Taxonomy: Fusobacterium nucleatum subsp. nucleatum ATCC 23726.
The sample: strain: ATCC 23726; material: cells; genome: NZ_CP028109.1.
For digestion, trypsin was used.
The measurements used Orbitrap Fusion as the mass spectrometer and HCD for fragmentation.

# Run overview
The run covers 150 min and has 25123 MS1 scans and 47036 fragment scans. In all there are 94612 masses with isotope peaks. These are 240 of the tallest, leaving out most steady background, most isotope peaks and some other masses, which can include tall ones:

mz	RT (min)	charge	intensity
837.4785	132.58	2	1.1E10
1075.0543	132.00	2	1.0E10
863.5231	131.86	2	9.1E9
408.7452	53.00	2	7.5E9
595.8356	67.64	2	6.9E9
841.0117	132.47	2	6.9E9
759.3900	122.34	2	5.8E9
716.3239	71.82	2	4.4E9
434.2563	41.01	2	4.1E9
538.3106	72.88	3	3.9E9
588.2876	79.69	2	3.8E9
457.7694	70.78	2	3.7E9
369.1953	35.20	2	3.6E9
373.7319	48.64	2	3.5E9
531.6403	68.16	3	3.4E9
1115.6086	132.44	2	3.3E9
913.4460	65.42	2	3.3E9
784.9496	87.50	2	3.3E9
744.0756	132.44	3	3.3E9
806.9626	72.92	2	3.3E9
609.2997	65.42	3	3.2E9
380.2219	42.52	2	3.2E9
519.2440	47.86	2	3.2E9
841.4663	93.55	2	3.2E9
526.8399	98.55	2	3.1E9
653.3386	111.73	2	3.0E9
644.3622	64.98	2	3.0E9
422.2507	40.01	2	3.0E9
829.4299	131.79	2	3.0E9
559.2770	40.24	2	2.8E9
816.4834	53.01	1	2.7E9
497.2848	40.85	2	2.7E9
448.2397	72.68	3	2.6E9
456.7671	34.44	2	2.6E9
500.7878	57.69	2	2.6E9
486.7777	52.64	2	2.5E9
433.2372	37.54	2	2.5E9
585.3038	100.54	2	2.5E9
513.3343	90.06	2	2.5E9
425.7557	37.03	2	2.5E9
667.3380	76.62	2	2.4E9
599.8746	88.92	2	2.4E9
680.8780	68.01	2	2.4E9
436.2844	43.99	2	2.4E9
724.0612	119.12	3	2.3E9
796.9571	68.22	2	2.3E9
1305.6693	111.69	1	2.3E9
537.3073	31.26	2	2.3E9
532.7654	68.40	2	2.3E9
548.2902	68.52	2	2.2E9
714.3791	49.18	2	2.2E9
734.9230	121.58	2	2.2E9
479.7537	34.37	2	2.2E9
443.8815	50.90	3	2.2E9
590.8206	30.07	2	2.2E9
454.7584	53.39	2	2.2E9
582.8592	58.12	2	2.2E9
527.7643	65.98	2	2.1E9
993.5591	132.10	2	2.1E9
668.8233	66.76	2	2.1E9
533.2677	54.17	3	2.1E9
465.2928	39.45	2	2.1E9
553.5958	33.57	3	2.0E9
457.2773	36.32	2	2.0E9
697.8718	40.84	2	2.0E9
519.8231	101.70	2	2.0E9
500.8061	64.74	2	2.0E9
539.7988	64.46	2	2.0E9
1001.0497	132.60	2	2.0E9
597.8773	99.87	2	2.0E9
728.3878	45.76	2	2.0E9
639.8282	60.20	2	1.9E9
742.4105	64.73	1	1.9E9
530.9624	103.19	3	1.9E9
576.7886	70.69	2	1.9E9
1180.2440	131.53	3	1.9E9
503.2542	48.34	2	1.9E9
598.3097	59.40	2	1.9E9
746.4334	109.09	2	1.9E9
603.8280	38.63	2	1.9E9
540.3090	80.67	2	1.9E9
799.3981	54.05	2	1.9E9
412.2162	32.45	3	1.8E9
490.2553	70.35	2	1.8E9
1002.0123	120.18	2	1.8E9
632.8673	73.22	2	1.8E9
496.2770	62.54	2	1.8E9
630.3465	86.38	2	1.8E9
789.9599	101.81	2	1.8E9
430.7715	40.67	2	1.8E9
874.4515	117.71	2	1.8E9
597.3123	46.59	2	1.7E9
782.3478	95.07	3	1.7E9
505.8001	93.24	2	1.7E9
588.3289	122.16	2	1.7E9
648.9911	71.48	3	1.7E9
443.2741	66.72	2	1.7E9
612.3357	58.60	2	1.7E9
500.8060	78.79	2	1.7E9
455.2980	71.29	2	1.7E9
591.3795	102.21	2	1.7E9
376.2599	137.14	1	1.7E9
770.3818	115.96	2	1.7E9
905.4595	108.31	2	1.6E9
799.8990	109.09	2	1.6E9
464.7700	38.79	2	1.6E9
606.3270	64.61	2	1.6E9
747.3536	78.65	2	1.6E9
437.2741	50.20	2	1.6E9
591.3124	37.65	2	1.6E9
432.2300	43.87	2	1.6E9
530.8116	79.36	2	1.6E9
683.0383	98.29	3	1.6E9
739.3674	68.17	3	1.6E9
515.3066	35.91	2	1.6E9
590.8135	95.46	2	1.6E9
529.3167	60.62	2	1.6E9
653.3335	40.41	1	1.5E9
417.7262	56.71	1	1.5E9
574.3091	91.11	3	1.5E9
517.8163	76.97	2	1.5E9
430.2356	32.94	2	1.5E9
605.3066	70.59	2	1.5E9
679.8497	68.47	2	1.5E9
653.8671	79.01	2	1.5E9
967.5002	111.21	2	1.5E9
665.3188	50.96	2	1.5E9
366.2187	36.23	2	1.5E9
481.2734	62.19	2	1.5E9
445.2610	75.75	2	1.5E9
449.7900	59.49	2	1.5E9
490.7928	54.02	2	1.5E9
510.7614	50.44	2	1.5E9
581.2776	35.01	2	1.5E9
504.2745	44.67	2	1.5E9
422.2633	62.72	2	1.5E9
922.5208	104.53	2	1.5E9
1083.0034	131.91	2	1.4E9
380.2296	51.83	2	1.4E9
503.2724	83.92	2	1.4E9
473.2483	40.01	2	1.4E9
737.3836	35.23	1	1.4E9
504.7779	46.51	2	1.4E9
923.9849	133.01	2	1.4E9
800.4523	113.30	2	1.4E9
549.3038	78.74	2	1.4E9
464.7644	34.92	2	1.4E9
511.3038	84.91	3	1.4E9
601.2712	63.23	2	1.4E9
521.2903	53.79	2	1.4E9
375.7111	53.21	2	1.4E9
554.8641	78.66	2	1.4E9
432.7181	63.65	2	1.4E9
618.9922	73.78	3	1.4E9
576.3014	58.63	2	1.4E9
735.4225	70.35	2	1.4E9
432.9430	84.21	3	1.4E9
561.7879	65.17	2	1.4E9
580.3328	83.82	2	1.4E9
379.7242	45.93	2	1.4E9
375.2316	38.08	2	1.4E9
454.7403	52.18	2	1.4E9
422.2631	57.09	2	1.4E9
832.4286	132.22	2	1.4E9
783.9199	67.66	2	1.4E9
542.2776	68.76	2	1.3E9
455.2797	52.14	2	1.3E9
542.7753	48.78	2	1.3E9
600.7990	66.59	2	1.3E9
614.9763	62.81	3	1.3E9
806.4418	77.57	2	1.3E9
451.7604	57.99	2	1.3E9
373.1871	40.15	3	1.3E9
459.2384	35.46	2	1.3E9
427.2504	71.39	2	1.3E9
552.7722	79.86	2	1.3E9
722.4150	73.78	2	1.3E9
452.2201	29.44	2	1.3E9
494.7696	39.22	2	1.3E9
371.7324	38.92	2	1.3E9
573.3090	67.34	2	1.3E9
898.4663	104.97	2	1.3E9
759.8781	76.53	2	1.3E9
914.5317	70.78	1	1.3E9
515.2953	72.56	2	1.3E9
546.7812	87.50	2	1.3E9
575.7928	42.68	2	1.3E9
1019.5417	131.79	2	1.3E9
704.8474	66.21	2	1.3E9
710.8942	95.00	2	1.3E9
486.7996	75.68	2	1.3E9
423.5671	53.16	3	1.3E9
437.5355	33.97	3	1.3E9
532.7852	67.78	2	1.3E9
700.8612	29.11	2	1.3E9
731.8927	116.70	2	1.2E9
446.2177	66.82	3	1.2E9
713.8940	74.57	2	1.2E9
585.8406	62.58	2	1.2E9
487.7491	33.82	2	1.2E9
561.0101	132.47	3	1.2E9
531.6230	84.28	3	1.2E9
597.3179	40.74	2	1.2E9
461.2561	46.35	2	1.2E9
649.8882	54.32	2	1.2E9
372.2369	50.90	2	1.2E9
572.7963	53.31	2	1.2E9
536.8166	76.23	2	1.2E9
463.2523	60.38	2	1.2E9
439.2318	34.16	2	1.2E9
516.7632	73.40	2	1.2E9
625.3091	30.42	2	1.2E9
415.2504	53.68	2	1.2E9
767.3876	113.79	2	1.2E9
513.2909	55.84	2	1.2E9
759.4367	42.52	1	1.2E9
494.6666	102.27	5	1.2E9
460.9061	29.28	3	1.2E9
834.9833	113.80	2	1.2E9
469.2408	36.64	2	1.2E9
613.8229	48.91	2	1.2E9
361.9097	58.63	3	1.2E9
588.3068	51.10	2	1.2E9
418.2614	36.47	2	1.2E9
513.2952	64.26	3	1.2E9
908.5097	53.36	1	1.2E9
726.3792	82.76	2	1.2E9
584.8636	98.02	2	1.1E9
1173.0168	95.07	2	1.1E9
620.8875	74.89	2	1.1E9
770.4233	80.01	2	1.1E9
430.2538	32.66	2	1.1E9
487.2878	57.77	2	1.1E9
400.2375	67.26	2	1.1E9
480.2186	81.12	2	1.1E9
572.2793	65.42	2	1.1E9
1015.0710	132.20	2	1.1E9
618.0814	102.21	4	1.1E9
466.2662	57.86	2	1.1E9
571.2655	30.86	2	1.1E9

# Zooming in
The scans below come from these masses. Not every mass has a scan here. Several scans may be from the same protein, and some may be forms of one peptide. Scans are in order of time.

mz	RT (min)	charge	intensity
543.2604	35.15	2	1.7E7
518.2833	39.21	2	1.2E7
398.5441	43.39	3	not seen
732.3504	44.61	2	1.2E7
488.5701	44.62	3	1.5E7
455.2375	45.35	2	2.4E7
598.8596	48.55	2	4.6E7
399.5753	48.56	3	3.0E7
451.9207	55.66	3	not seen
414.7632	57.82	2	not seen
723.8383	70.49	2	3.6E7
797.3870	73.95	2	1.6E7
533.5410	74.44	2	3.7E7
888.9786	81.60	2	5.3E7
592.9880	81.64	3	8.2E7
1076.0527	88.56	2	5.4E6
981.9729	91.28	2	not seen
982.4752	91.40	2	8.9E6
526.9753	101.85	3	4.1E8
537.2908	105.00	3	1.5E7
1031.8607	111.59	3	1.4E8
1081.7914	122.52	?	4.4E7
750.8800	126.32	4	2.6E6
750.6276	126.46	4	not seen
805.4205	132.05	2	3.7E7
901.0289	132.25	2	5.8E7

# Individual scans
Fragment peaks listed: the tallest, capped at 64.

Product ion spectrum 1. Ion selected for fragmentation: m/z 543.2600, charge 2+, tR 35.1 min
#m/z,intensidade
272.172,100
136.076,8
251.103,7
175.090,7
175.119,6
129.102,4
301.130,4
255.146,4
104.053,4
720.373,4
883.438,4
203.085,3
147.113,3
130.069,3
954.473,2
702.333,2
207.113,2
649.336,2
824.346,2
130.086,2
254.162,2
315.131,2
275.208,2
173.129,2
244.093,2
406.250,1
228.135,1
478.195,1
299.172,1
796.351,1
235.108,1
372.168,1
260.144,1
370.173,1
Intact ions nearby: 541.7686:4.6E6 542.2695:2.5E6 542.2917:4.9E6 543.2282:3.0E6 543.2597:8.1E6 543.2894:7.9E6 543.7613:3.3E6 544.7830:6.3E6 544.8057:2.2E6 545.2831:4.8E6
Explained peaks: 104.053 [immonium M], 129.102 [y1-H2O], 130.086 [y1-NH3], 136.076 [immonium Y], 147.113 [y1], 175.090 [a2], 203.085 [b2], 275.208 [y2], 315.131 [int. ANE], 406.250 [y3], 478.195 [int. YANE], 649.336 [y5], 720.373 [y6], 883.438 [y7], 954.473 [y8]
Proposed peptide: MAYANEMKK (0.99)
Source protein: tRNA uridine 5-carboxymethylaminomethyl modification enzyme MnmG 2 (mnmG2, Q8RI88)

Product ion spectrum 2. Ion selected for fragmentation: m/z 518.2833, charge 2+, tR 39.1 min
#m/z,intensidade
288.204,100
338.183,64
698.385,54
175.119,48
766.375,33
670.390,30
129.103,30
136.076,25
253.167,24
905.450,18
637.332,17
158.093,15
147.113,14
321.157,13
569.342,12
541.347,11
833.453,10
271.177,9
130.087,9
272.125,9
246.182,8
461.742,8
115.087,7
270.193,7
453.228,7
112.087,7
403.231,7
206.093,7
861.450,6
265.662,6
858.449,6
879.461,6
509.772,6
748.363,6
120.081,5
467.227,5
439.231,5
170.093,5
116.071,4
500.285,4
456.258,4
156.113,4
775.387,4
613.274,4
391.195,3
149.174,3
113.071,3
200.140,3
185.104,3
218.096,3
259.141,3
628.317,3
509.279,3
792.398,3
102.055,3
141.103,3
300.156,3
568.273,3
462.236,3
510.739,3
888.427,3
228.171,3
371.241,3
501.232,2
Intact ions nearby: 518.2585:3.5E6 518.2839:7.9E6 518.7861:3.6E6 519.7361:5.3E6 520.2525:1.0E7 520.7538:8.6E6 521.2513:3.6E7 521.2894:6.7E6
Explained peaks: 102.055 [immonium E], 112.087 [immonium R-NH3], 136.076 [immonium Y], 158.093 [y1-NH3], 175.119 [y1], 253.167 [b2-NH3], 270.193 [b2], 300.156 [int. EGL], 321.157 [y2-NH3], 338.183 [y2], 371.241 [a3], 439.231 [b4-NH3], 453.228 [y7-NH3(2+)], 456.258 [b4], 461.742 [y7(2+)], 467.227 [y3], 509.279 [prec-H2O(2+)], 509.772 [prec-NH3(2+)], 541.347 [a5], 569.342 [b5], 637.332 [y5], 670.390 [a6], 698.385 [b6], 748.363 [y6-H2O], 766.375 [y6], 833.453 [a7], 861.450 [b7], 905.450 [y7-NH3]
Proposed peptide: IREGLEYR (0.99)
Source protein: a variant or close relative of tRNA uridine 5-carboxymethylaminomethyl modification enzyme MnmG 2 (mnmG2, Q8RI88)

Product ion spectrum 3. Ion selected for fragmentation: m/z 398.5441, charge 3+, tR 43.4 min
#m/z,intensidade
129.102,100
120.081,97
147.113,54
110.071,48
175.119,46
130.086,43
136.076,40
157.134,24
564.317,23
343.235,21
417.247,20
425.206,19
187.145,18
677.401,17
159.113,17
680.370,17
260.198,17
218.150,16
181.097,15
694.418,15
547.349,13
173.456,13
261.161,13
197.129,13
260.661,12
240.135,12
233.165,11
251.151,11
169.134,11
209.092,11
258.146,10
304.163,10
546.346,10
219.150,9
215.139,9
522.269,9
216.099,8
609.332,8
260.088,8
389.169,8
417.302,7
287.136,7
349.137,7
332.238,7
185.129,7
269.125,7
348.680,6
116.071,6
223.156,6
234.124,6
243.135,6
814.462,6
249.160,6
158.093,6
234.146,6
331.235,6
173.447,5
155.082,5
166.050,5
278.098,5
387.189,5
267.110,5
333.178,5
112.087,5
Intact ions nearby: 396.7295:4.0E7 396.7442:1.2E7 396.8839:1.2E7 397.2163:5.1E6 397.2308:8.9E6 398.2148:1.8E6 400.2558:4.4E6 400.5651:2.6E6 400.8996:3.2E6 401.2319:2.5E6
Explained peaks: 110.071 [immonium H], 112.087 [immonium R-NH3], 120.081 [immonium F], 158.093 [y1-NH3], 175.119 [y1], 287.136 [y2-NH3], 304.163 [y2], 417.247 [y3], 564.317 [y4], 677.401 [y5], 814.462 [y6]
Proposed peptide: NQHHLFLER (0.95)
Source protein: tRNA uridine 5-carboxymethylaminomethyl modification enzyme MnmG 2 (mnmG2, Q8RI88)

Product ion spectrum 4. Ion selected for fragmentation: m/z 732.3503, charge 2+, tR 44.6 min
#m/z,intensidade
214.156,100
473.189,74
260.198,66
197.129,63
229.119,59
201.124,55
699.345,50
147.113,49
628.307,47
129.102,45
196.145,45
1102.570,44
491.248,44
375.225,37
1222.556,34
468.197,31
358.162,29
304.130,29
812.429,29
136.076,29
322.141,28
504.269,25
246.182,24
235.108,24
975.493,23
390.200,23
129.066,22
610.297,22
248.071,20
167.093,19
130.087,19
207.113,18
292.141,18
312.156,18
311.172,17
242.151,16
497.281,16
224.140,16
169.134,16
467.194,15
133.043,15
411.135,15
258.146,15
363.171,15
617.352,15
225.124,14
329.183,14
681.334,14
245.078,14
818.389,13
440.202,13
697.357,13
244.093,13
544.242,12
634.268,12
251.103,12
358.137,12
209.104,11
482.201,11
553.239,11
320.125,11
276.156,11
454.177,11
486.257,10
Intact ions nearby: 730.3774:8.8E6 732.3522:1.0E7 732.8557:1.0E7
Explained peaks: 129.102 [y1-H2O], 130.087 [y1-NH3], 133.043 [immonium C(cam)], 136.076 [immonium Y], 147.113 [y1], 214.156 [a2], 224.140 [b2-H2O], 225.124 [b2-NH3], 242.151 [b2], 258.146 [y2-H2O], 276.156 [y2], 311.172 [b3-H2O], 312.156 [b3-NH3], 329.183 [b3], 390.200 [y3], 411.135 [int. SC(cam)Y], 482.201 [int. HTNE], 491.248 [y4], 610.297 [y5-H2O], 628.307 [y5], 634.268 [b5-H2O], 681.334 [y6-H2O], 699.345 [y6], 812.429 [y7], 818.389 [b7-H2O], 975.493 [y8], 1222.556 [y10]
Proposed peptide: QISC(cam)YIAHTNEK (0.99)
Source protein: tRNA uridine 5-carboxymethylaminomethyl modification enzyme MnmG 2 (mnmG2, Q8RI88)

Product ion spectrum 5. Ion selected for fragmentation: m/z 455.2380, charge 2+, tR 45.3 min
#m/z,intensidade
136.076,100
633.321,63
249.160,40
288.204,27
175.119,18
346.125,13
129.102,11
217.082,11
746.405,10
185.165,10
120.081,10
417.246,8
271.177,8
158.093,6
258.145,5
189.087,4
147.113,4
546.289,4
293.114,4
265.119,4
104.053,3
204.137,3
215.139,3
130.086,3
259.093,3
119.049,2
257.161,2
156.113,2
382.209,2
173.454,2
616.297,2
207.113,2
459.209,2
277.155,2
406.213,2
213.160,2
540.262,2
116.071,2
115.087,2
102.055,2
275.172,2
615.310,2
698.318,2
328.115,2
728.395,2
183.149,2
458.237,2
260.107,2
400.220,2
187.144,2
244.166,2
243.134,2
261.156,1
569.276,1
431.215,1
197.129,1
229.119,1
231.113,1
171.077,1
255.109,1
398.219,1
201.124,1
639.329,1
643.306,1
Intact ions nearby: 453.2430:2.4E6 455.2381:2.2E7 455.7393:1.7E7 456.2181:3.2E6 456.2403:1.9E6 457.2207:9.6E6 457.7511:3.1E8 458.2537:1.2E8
Explained peaks: 102.055 [immonium E], 136.076 [immonium Y], 158.093 [y1-NH3], 175.119 [y1], 189.087 [int. SE-CO], 201.124 [int. IS], 215.139 [int. EI-CO], 217.082 [int. SE], 243.134 [int. EI], 249.160 [a2], 259.093 [int. EE], 271.177 [y2-NH3], 277.155 [b2], 288.204 [y2], 328.115 [int. SEE-H2O], 346.125 [int. SEE], 400.220 [y3-NH3], 417.246 [y3], 459.209 [int. ISEE], 546.289 [y4], 615.310 [y5-H2O], 616.297 [y5-NH3], 633.321 [y5], 728.395 [y6-H2O], 746.405 [y6]
Proposed peptide: YISEEIR (0.99)
Source protein: tRNA uridine 5-carboxymethylaminomethyl modification enzyme MnmG 2 (mnmG2, Q8RI88)

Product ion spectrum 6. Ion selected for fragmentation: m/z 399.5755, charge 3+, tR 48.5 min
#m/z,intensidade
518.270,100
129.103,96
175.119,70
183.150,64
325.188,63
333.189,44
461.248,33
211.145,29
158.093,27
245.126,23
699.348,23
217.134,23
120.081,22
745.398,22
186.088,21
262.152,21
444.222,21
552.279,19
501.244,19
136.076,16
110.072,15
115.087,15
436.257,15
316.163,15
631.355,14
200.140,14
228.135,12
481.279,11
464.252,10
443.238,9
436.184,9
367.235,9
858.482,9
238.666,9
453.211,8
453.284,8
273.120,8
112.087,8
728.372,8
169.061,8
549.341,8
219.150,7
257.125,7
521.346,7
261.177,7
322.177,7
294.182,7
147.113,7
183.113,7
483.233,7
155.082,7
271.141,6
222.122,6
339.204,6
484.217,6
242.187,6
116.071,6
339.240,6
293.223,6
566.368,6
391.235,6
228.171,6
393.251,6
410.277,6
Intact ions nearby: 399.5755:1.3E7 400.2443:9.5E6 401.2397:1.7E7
Explained peaks: 112.087 [immonium R-NH3], 158.093 [y1-NH3], 175.119 [y1], 183.150 [int. PI-CO], 186.088 [int. GQ], 200.140 [int. IN-CO], 211.145 [int. PI], 222.122 [y4-H2O(2+)], 228.135 [int. IN], 242.187 [b2], 245.126 [y2-NH3], 257.125 [int. GQA], 262.152 [y2], 316.163 [y3-NH3], 325.188 [int. PIN], 333.189 [y3], 339.240 [b3], 443.238 [y4-H2O], 444.222 [y4-NH3], 453.284 [int. KPIN], 461.248 [y4], 501.244 [y5-NH3], 518.270 [y5], 549.341 [b5-NH3], 566.368 [b5], 631.355 [y6], 728.372 [y7-NH3], 745.398 [y7], 858.482 [y8]
Proposed peptide: IKPINIGQASR (0.98)
Source protein: tRNA uridine 5-carboxymethylaminomethyl modification enzyme MnmG 2 (mnmG2, Q8RI88)

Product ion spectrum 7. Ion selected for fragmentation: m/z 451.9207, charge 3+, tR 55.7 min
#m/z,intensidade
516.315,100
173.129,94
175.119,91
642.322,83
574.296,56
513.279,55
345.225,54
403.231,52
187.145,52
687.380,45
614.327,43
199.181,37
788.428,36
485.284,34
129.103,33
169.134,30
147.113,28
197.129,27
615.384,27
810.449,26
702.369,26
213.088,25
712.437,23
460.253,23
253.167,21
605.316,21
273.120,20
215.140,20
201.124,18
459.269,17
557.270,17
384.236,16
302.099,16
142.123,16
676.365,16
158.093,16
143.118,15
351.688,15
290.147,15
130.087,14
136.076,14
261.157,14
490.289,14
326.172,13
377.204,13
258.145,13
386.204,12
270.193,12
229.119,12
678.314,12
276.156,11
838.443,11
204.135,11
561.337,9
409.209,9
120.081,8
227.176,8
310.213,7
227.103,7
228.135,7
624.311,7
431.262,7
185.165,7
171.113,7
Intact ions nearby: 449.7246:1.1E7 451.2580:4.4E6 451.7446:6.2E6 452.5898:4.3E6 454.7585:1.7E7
Explained peaks: 158.093 [y1-NH3], 175.119 [y1], 253.167 [b2-NH3], 270.193 [b2], 273.120 [y2-NH3], 290.147 [y2], 310.213 [int. PVI], 326.172 [int. EPV], 384.236 [b3], 386.204 [y3-NH3], 403.231 [y3], 485.284 [a4], 513.279 [b4], 516.315 [y4], 614.327 [a5], 615.384 [y5], 624.311 [b5-H2O], 642.322 [b5], 712.437 [y6], 810.449 [a7], 838.443 [b7]
Proposed peptide: LRNEEPVILDR (0.99)
Source protein: tRNA uridine 5-carboxymethylaminomethyl modification enzyme MnmG 2 (mnmG2, Q8RI88)

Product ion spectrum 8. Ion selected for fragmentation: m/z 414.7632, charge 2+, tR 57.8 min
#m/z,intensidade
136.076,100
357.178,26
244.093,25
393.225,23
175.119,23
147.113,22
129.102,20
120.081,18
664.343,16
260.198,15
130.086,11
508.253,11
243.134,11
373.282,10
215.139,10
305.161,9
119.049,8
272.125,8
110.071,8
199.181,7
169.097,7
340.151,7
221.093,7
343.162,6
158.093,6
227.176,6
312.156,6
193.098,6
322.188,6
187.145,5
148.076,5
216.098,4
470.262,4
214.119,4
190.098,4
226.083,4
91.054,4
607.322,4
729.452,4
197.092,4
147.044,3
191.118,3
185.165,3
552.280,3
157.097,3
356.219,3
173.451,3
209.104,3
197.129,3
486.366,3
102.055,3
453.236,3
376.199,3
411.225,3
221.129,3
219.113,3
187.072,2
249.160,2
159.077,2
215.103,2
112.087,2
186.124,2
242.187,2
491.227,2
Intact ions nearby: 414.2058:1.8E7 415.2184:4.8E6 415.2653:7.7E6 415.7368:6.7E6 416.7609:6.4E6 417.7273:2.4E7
Explained peaks: 102.055 [immonium E], 129.102 [y1-H2O], 130.086 [y1-NH3], 147.113 [y1], 186.124 [a2], 197.092 [b2-NH3], 214.119 [b2], 242.187 [y2-H2O], 260.198 [y2], 343.162 [b3], 373.282 [y3], 486.366 [y4], 729.452 [y6]
Proposed peptide: VNEILLK (0.99)
Source protein: tRNA uridine 5-carboxymethylaminomethyl modification enzyme MnmG 2 (mnmG2, Q8RI88)

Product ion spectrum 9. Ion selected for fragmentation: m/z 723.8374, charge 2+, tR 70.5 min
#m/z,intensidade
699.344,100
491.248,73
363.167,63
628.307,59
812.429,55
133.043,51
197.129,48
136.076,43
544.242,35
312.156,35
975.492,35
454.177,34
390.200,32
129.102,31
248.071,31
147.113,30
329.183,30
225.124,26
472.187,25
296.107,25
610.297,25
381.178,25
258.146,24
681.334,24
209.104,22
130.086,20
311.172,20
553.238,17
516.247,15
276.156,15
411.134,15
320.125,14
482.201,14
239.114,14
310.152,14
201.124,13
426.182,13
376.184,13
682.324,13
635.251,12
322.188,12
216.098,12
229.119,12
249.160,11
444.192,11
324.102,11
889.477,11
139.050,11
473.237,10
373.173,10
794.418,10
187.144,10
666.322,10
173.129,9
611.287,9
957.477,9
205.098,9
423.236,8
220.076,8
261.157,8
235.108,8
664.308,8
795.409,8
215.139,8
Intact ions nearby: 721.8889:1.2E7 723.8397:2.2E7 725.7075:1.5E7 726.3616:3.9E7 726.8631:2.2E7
Against scan 4, the neutral mass is about 17.03 Da lighter. Shared peaks include scan 4's y1, y2, y3, y4, y5, y6, y7 and y8. Shifted by that mass: scan 4's b2 to 225.124, b3 to 312.156.
Explained peaks: 129.102 [y1-H2O], 130.086 [y1-NH3], 133.043 [immonium C(cam)], 136.076 [immonium Y], 147.113 [y1], 173.129 [int. IS-CO], 197.129 [a2], 201.124 [int. IS], 209.104 [int. AH], 216.098 [int. TN], 220.076 [int. SC(cam)-CO], 225.124 [b2], 239.114 [int. HT], 248.071 [int. SC(cam)], 258.146 [y2-H2O], 276.156 [y2], 296.107 [int. C(cam)Y-CO], 310.152 [int. AHT], 312.156 [b3], 322.188 [int. IAH], 324.102 [int. C(cam)Y], 373.173 [y3-NH3], 390.200 [y3], 411.134 [int. SC(cam)Y], 423.236 [int. IAHT], 444.192 [a4], 454.177 [b4-H2O], 472.187 [b4], 473.237 [y4-H2O], 482.201 [int. HTNE], 491.248 [y4], 610.297 [y5-H2O], 628.307 [y5], 635.251 [b5], 681.334 [y6-H2O], 682.324 [y6-NH3], 699.344 [y6], 794.418 [y7-H2O], 795.409 [y7-NH3], 812.429 [y7], 957.477 [y8-H2O], 975.492 [y8]
Proposed peptide: (pyro)-QISC(cam)YIAHTNEK (0.99)
Source protein: tRNA uridine 5-carboxymethylaminomethyl modification enzyme MnmG 2 (mnmG2, Q8RI88)

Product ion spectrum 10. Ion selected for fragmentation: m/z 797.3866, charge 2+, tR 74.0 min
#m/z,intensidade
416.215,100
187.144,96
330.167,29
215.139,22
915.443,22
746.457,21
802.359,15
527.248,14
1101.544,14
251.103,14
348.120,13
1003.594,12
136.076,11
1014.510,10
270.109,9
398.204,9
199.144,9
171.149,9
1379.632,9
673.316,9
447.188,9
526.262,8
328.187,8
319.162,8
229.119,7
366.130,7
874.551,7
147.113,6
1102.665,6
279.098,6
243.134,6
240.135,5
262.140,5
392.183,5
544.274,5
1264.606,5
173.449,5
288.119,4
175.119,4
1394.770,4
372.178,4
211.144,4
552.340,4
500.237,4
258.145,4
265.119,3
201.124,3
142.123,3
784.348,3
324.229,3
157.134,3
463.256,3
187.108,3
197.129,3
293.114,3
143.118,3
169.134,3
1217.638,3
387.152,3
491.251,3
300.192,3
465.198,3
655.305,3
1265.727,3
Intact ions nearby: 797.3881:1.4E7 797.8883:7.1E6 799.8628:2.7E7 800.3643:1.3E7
Explained peaks: 136.076 [immonium Y], 147.113 [y1], 187.108 [int. SV], 187.144 [a2], 197.129 [b2-H2O], 201.124 [int. ID-CO], 215.139 [b2], 229.119 [int. ID], 243.134 [int. LE], 251.103 [int. YS], 262.140 [y2], 270.109 [int. PGD], 279.098 [int. DY], 300.192 [int. SVL], 319.162 [y3], 330.167 [b3], 348.120 [int. DYS-H2O], 366.130 [int. DYS], 372.178 [int. LEE], 387.152 [int. EEQ], 392.183 [int. IDY], 398.204 [y4-H2O], 416.215 [y4], 463.256 [int. YSVL], 465.198 [int. DYSV], 500.237 [int. LEEQ], 526.262 [y5-H2O], 527.248 [y5-NH3], 544.274 [y5], 655.305 [y6-H2O], 673.316 [y6], 784.348 [y7-H2O], 802.359 [y7], 915.443 [y8], 1014.510 [y9], 1101.544 [y10], 1264.606 [y11], 1379.632 [y12]
Proposed peptide: TIDYSVLEEQPGDK (0.99)
Source protein: tRNA uridine 5-carboxymethylaminomethyl modification enzyme MnmG 2 (mnmG2, Q8RI88)

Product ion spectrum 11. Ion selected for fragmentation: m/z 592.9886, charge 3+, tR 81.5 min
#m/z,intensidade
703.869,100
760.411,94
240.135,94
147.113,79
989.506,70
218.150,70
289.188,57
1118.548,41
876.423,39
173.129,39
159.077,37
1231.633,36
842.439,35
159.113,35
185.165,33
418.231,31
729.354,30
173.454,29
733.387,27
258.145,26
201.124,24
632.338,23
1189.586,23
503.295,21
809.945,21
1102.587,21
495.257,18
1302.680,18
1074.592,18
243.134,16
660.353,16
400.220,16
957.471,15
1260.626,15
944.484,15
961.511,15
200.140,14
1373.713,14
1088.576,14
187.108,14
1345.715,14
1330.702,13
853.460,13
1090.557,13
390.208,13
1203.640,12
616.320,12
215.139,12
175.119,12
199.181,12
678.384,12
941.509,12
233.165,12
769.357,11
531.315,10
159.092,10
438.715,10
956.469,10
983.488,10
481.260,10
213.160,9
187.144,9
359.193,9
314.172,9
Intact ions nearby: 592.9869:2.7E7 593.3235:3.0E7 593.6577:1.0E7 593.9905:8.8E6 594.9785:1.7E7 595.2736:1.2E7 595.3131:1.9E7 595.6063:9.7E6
Explained peaks: 147.113 [y1], 159.077 [b2], 159.113 [int. SV-CO], 185.165 [int. VL-CO], 187.108 [int. SV], 200.140 [y2-H2O], 201.124 [y2-NH3], 213.160 [int. VL], 215.139 [int. IE-CO], 218.150 [y2], 240.135 [b3-H2O], 243.134 [int. IE], 258.145 [b3], 289.188 [y3], 314.172 [int. IEA], 400.220 [y4-H2O], 418.231 [y4], 531.315 [y5], 660.353 [y11(2+)], 678.384 [y6], 703.869 [y12(2+)], 760.411 [y13(2+)], 809.945 [y14(2+)], 853.460 [y15(2+)], 1189.586 [y10-NH3], 1302.680 [y11-NH3]
Proposed peptide: ASVLSIRDQEFIEAAK (0.99)
Source protein: ABC transporter, permease protein (dppC3, D5RBV1)

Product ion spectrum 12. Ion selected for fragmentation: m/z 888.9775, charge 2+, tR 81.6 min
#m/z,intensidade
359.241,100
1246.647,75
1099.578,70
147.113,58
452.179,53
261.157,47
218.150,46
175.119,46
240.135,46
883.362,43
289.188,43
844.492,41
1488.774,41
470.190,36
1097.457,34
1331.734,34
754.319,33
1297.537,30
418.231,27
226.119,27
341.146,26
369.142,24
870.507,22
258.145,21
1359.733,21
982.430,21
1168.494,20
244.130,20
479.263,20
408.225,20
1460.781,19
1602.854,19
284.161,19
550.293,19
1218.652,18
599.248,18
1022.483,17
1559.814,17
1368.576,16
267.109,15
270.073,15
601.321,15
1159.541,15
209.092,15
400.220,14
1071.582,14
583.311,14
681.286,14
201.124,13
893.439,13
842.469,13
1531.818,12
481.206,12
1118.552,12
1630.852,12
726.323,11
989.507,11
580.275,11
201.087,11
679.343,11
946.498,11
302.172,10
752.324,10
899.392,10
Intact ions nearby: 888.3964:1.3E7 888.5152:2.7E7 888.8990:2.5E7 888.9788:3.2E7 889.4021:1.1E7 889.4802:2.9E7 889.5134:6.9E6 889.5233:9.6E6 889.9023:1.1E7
Same neutral mass as scan 11, at another charge and at about the same time. Recurring here: that scan's b3, y1, y2, y3 and y4.
Explained peaks: 147.113 [y1], 201.124 [y2-NH3], 218.150 [y2], 240.135 [b3-H2O], 258.145 [b3], 289.188 [y3], 400.220 [y4-H2O], 418.231 [y4], 550.293 [b10(2+)], 842.469 [b8], 1071.582 [a10], 1099.578 [b10], 1218.652 [a11], 1246.647 [b11], 1331.734 [a12], 1359.733 [b12], 1460.781 [a13], 1488.774 [b13], 1531.818 [a14], 1559.814 [b14], 1602.854 [a15], 1630.852 [b15]
Proposed peptide: ASVLSIRDQEFIEAAK (0.99)
Source protein: ABC transporter, permease protein (dppC3, D5RBV1)

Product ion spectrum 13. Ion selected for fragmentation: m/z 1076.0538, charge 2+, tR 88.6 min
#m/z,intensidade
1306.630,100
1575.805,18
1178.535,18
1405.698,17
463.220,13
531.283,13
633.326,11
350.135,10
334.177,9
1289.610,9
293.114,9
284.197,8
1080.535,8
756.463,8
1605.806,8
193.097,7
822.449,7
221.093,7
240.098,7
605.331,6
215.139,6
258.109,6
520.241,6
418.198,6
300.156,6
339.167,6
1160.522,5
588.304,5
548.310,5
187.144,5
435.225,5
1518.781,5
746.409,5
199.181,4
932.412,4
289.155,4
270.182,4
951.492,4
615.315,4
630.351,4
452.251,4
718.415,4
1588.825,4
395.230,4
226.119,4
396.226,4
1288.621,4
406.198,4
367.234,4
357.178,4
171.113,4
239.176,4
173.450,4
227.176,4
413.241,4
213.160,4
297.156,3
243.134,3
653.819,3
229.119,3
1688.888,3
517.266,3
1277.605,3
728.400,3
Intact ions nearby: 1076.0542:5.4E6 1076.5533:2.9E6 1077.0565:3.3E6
Explained peaks: 171.113 [b2], 193.097 [int. GY-CO], 213.160 [int. LV], 215.139 [int. EL-CO], 221.093 [int. GY], 229.119 [int. VE], 243.134 [int. EL], 270.182 [int. GLV], 284.197 [int. LGL], 293.114 [int. YE], 300.156 [int. ELG], 334.177 [b3], 350.135 [int. GYE], 367.234 [int. GLVP], 406.198 [int. YEL], 413.241 [int. ELGL], 435.225 [a4], 463.220 [b4], 605.331 [a6], 615.315 [b6-H2O], 633.326 [b6], 653.819 [y10(2+)], 718.415 [a7], 728.400 [b7-H2O], 746.409 [b7], 822.449 [y6], 951.492 [y7], 1080.535 [y8], 1288.621 [y10-H2O], 1289.610 [y10-NH3], 1306.630 [y10], 1405.698 [y11], 1518.781 [y12], 1575.805 [y13], 1688.888 [y14]
Proposed peptide: LGYELGLVPEEEYQRVEK (0.99)
Source protein: tRNA uridine 5-carboxymethylaminomethyl modification enzyme MnmG 2 (mnmG2, Q8RI88)

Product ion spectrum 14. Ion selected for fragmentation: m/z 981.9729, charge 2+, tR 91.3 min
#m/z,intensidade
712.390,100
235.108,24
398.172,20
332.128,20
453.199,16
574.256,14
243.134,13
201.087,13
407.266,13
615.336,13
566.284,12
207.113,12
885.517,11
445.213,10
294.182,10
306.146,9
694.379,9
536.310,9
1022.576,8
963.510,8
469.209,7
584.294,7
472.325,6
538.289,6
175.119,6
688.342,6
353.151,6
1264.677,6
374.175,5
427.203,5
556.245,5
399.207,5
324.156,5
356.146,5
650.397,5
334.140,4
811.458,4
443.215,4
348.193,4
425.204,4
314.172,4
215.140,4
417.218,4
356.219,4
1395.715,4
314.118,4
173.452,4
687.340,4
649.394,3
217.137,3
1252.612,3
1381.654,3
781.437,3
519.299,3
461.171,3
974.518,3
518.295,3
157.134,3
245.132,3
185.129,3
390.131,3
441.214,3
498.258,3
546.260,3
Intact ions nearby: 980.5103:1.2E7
Explained peaks: 207.113 [a2], 235.108 [b2], 294.182 [int. VPP], 306.146 [int. AYA], 314.172 [int. AIE], 324.156 [int. PPE], 348.193 [int. YAI], 356.146 [int. PEE], 398.172 [b3], 441.214 [a4], 453.199 [int. PPEE], 469.209 [b4], 566.284 [int. PPEEI], 615.336 [y5], 694.379 [y6-H2O], 712.390 [y6], 811.458 [y7], 974.518 [y8], 1252.612 [y10], 1381.654 [y11]
Proposed peptide: YAYAIEYDYVPPEEIK (0.99)
Source protein: tRNA uridine 5-carboxymethylaminomethyl modification enzyme MnmG 2 (mnmG2, Q8RI88)

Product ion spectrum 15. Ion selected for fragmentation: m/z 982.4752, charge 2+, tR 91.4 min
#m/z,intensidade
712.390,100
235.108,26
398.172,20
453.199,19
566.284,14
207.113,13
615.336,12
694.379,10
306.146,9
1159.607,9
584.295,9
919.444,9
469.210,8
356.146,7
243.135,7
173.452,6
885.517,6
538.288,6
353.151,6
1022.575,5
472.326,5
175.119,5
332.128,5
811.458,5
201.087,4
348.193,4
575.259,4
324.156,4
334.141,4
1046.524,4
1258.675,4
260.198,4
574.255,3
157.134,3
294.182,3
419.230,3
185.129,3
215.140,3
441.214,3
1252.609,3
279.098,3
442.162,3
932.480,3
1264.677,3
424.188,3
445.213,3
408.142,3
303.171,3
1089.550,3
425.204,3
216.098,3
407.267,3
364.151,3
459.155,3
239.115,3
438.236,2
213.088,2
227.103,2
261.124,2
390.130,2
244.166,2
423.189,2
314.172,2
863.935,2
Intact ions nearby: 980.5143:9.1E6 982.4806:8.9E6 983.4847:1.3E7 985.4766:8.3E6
Explained peaks: 157.134 [int. AI-CO], 185.129 [int. AI], 207.113 [a2], 215.140 [int. IE-CO], 227.103 [int. PE], 235.108 [b2], 243.135 [int. IE], 260.198 [y2], 279.098 [int. YD], 294.182 [int. VPP], 306.146 [int. AYA], 314.172 [int. AIE], 324.156 [int. PPE], 348.193 [int. YAI], 356.146 [int. PEE], 390.130 [int. EYD-H2O], 398.172 [b3], 408.142 [int. EYD], 419.230 [int. AYAI], 441.214 [a4], 442.162 [int. YDY], 453.199 [int. PPEE], 469.210 [b4], 566.284 [int. PPEEI], 615.336 [y5], 694.379 [y6-H2O], 712.390 [y6], 811.458 [y7], 1089.550 [y9], 1252.609 [y10]
Proposed peptide: YAYAIEYDYVPPEEIK as its M+1 isotope (0.99)
Source protein: tRNA uridine 5-carboxymethylaminomethyl modification enzyme MnmG 2 (mnmG2, Q8RI88)

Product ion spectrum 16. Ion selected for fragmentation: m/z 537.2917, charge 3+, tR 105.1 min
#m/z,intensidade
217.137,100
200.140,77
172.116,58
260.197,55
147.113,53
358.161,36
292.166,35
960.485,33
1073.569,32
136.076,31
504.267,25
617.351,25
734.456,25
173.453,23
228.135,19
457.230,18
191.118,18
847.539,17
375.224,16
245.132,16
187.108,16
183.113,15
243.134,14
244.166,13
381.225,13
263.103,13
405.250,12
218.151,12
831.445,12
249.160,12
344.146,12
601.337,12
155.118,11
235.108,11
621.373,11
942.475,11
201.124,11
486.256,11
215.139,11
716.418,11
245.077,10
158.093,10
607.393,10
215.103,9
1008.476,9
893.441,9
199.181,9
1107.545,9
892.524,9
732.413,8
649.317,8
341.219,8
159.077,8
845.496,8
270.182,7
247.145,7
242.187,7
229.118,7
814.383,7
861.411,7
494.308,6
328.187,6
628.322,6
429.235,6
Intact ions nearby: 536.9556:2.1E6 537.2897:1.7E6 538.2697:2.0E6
Explained peaks: 147.113 [y1], 191.118 [y3(2+)], 200.140 [a2], 228.135 [b2], 244.166 [y2], 381.225 [y3], 494.308 [y4], 607.393 [y5], 892.524 [y8]
Proposed peptide: NIFDVEADVLIHPK (0.95)
Source protein: ABC transporter, ATP-binding protein (HMPREF0397_1558, D5REC3)
Likely also present: MIYKIEDVLEDIK (3+), giving 245.132 [b2], 260.197 [y2], 375.224 [y3], 504.267 [y4], 617.351 [y5], 716.418 [y6], 831.445 [y7], 893.441 [b7], 960.485 [y8], 1073.569 [y9]

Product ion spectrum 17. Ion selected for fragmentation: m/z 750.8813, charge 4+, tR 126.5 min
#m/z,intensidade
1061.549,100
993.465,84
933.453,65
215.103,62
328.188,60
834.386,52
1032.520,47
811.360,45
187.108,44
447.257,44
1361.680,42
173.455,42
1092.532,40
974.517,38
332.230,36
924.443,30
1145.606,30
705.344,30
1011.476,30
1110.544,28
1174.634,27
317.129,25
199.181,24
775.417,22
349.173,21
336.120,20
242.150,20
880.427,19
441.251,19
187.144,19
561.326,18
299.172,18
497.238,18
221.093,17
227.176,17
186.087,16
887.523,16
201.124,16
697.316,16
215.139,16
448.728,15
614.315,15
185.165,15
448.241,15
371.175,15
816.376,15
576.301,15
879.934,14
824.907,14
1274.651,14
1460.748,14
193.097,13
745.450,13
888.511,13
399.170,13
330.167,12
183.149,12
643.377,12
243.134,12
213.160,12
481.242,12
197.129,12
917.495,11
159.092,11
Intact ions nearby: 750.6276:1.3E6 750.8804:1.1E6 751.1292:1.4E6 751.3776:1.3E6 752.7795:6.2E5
Explained peaks: 185.165 [int. VI-CO], 186.087 [int. QG], 187.108 [int. SV], 187.144 [a2], 197.129 [b2-H2O], 201.124 [int. LS], 213.160 [int. VI], 215.139 [b2], 242.150 [int. IQ], 243.134 [int. LE], 299.172 [int. IQG], 317.129 [int. QGM], 328.188 [int. VVE], 330.167 [int. SEL], 332.230 [y3], 447.257 [y4], 481.242 [b4], 497.238 [b9-H2O(2+)], 576.301 [y5], 697.316 [b6], 705.344 [y6], 811.360 [b7], 816.376 [y7-H2O], 824.907 [y15(2+)], 834.386 [y7], 879.934 [y16-H2O(2+)], 880.427 [y16-NH3(2+)], 924.443 [b8], 933.453 [y8], 993.465 [b9-H2O], 1011.476 [b9], 1032.520 [y9], 1092.532 [b10-H2O], 1110.544 [b10], 1145.606 [y10], 1274.651 [y11], 1361.680 [y12], 1460.748 [y13]
Proposed peptide: TLEHTDNLSVIQGMVSELVVEEEN(deam)GKK as its M+1 isotope (0.90)
Source protein: tRNA uridine 5-carboxymethylaminomethyl modification enzyme MnmG 2 (mnmG2, Q8RI88)

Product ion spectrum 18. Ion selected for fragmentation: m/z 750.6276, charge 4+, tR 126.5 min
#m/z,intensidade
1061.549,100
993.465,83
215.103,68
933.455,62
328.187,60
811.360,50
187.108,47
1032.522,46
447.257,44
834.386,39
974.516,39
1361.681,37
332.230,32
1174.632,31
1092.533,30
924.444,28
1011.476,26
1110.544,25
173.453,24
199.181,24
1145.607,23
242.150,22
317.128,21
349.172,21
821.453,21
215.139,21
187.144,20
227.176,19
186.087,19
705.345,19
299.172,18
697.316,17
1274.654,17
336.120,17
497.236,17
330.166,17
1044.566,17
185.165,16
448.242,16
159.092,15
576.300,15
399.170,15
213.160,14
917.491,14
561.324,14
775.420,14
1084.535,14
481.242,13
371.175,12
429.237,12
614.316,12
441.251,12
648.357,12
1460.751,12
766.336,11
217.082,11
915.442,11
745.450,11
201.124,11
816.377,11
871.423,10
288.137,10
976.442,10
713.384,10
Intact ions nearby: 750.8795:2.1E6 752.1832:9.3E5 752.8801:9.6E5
Explained peaks: 185.165 [int. VI-CO], 186.087 [int. QG], 187.108 [int. SV], 187.144 [a2], 201.124 [int. LS], 213.160 [int. VI], 215.139 [b2], 217.082 [int. TD], 242.150 [int. IQ], 288.137 [int. GMV], 299.172 [int. IQG], 317.128 [int. QGM], 328.187 [int. VVE], 330.166 [int. SEL], 332.230 [y3], 429.237 [int. VSEL], 447.257 [y4], 481.242 [b4], 497.236 [b9-H2O(2+)], 576.300 [y5], 697.316 [b6], 705.345 [y6], 811.360 [b7], 816.377 [y7-H2O], 834.386 [y7], 915.442 [y8-H2O], 924.444 [b8], 933.455 [y8], 993.465 [b9-H2O], 1011.476 [b9], 1032.522 [y9], 1092.533 [b10-H2O], 1110.544 [b10], 1145.607 [y10], 1274.654 [y11], 1361.681 [y12], 1460.751 [y13]
Proposed peptide: TLEHTDNLSVIQGMVSELVVEEEN(deam)GKK (0.95)
Source protein: tRNA uridine 5-carboxymethylaminomethyl modification enzyme MnmG 2 (mnmG2, Q8RI88)

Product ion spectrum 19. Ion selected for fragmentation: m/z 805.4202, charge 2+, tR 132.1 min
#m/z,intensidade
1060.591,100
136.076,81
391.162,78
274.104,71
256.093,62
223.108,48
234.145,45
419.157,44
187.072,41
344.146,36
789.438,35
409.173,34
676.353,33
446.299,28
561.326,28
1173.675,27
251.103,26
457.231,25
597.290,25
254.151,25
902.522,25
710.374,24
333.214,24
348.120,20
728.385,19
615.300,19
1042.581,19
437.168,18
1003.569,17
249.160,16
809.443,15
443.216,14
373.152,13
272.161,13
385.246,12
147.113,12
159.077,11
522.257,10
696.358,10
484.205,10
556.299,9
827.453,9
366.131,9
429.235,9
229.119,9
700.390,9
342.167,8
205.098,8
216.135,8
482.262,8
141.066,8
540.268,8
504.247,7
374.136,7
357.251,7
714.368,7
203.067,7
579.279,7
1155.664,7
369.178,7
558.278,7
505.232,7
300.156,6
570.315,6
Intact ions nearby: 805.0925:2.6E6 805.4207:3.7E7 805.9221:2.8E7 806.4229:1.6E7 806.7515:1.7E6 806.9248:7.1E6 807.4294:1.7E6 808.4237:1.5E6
Explained peaks: 136.076 [immonium Y], 147.113 [y1], 159.077 [a2], 187.072 [b2], 203.067 [int. DS], 216.135 [y2-H2O], 223.108 [int. SY-CO], 229.119 [int. ID], 234.145 [y2], 251.103 [int. SY], 254.151 [int. IGT-H2O], 256.093 [b3-H2O], 272.161 [int. IGT], 274.104 [b3], 333.214 [y3], 344.146 [int. IDD], 348.120 [int. DSY-H2O], 366.131 [int. DSY], 385.246 [int. IGTL], 409.173 [a4], 419.157 [b4-H2O], 437.168 [b4], 443.216 [int. DDLV], 446.299 [y4], 457.231 [int. LIDD], 561.326 [y5], 676.353 [y6], 789.438 [y7], 902.522 [y8], 1003.569 [y9], 1042.581 [y10-H2O], 1060.591 [y10], 1155.664 [y11-H2O], 1173.675 [y11]
Proposed peptide: ADSYIGTLIDDLVSK (0.99)
Source protein: tRNA uridine 5-carboxymethylaminomethyl modification enzyme MnmG 2 (mnmG2, Q8RI88)

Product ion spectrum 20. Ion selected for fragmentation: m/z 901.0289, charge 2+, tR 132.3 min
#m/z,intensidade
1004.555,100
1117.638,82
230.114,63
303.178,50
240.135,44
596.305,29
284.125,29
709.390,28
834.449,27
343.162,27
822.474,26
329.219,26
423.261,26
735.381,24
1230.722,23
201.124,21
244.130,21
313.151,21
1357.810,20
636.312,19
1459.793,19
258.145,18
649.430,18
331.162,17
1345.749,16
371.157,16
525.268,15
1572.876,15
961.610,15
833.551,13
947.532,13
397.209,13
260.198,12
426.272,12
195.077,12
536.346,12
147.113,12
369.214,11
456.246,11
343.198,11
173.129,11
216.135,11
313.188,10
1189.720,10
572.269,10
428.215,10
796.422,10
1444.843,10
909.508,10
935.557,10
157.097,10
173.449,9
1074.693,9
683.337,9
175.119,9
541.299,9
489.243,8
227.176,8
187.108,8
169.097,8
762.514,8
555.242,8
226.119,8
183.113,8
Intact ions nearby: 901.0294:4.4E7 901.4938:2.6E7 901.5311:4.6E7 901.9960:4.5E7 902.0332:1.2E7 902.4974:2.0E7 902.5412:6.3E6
Explained peaks: 147.113 [y1], 173.129 [a2], 183.113 [b2-H2O], 201.124 [b2], 226.119 [int. SGV-H2O], 240.135 [b3-H2O], 244.130 [int. SGV], 258.145 [b3], 260.198 [y2], 284.125 [int. PAD], 313.188 [int. IQA], 331.162 [int. SGVS], 371.157 [int. SPAD], 397.209 [int. PADI], 423.261 [y3], 426.272 [int. IQAI], 428.215 [int. ADIQ], 525.268 [int. PADIQ], 536.346 [y4], 541.299 [b6], 596.305 [int. PADIQA], 649.430 [y5], 762.514 [y6], 833.551 [y7], 961.610 [y8], 1074.693 [y9], 1189.720 [y10], 1357.810 [y12], 1444.843 [y13]
Proposed peptide: ISGVSPADIQAILIYLK (0.99)
Source protein: tRNA uridine 5-carboxymethylaminomethyl modification enzyme MnmG 2 (mnmG2, Q8RI88)
Likely also present: TQLNDIIGLVVFADAGR (2+), giving 175.119 [y1], 230.114 [b2], 303.178 [y3], 343.198 [b3], 489.243 [y5], 572.269 [b5], 636.312 [y6], 735.381 [y7], 834.449 [y8], 947.532 [y9], 1004.555 [y10], 1117.638 [y11], 1230.722 [y12], 1345.749 [y13], 1459.793 [y14], 1572.876 [y15]

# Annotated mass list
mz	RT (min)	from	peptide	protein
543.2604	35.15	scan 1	MAYANEMKK	mnmG2
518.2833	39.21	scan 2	IREGLEYR	a variant or close relative of mnmG2
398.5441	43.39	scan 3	NQHHLFLER	mnmG2
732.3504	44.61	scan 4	QISC(cam)YIAHTNEK	mnmG2
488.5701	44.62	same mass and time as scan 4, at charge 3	QISC(cam)YIAHTNEK	mnmG2
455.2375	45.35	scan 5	YISEEIR	mnmG2
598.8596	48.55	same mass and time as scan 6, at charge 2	IKPINIGQASR	mnmG2
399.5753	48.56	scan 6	IKPINIGQASR	mnmG2
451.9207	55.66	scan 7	LRNEEPVILDR	mnmG2
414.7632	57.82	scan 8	VNEILLK	mnmG2
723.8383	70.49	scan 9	(pyro)-QISC(cam)YIAHTNEK	mnmG2
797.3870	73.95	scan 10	TIDYSVLEEQPGDK	mnmG2
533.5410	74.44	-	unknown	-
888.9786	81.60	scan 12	ASVLSIRDQEFIEAAK	dppC3
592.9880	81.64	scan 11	ASVLSIRDQEFIEAAK	dppC3
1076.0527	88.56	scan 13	LGYELGLVPEEEYQRVEK	mnmG2
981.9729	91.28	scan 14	YAYAIEYDYVPPEEIK	mnmG2
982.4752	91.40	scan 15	YAYAIEYDYVPPEEIK as its M+1 isotope	mnmG2
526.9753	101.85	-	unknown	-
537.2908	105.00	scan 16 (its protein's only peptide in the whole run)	NIFDVEADVLIHPK	ABC transporter, ATP-binding protein (D5REC3) (rests on one peptide)
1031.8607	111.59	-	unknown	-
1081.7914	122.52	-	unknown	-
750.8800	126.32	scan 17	TLEHTDNLSVIQGMVSELVVEEEN(deam)GKK as its M+1 isotope	mnmG2
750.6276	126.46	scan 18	TLEHTDNLSVIQGMVSELVVEEEN(deam)GKK	mnmG2
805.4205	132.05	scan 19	ADSYIGTLIDDLVSK	mnmG2
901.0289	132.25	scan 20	ISGVSPADIQAILIYLK	mnmG2

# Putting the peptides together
- Scans 1, 2, 3, 4, 5, 6, 7, 8, 9, 10, 13, 14, 15, 17, 18, 19 and 20: 14 peptides of tRNA uridine 5-carboxymethylaminomethyl modification enzyme MnmG 2 (mnmG2, Q8RI88) or of its close relatives.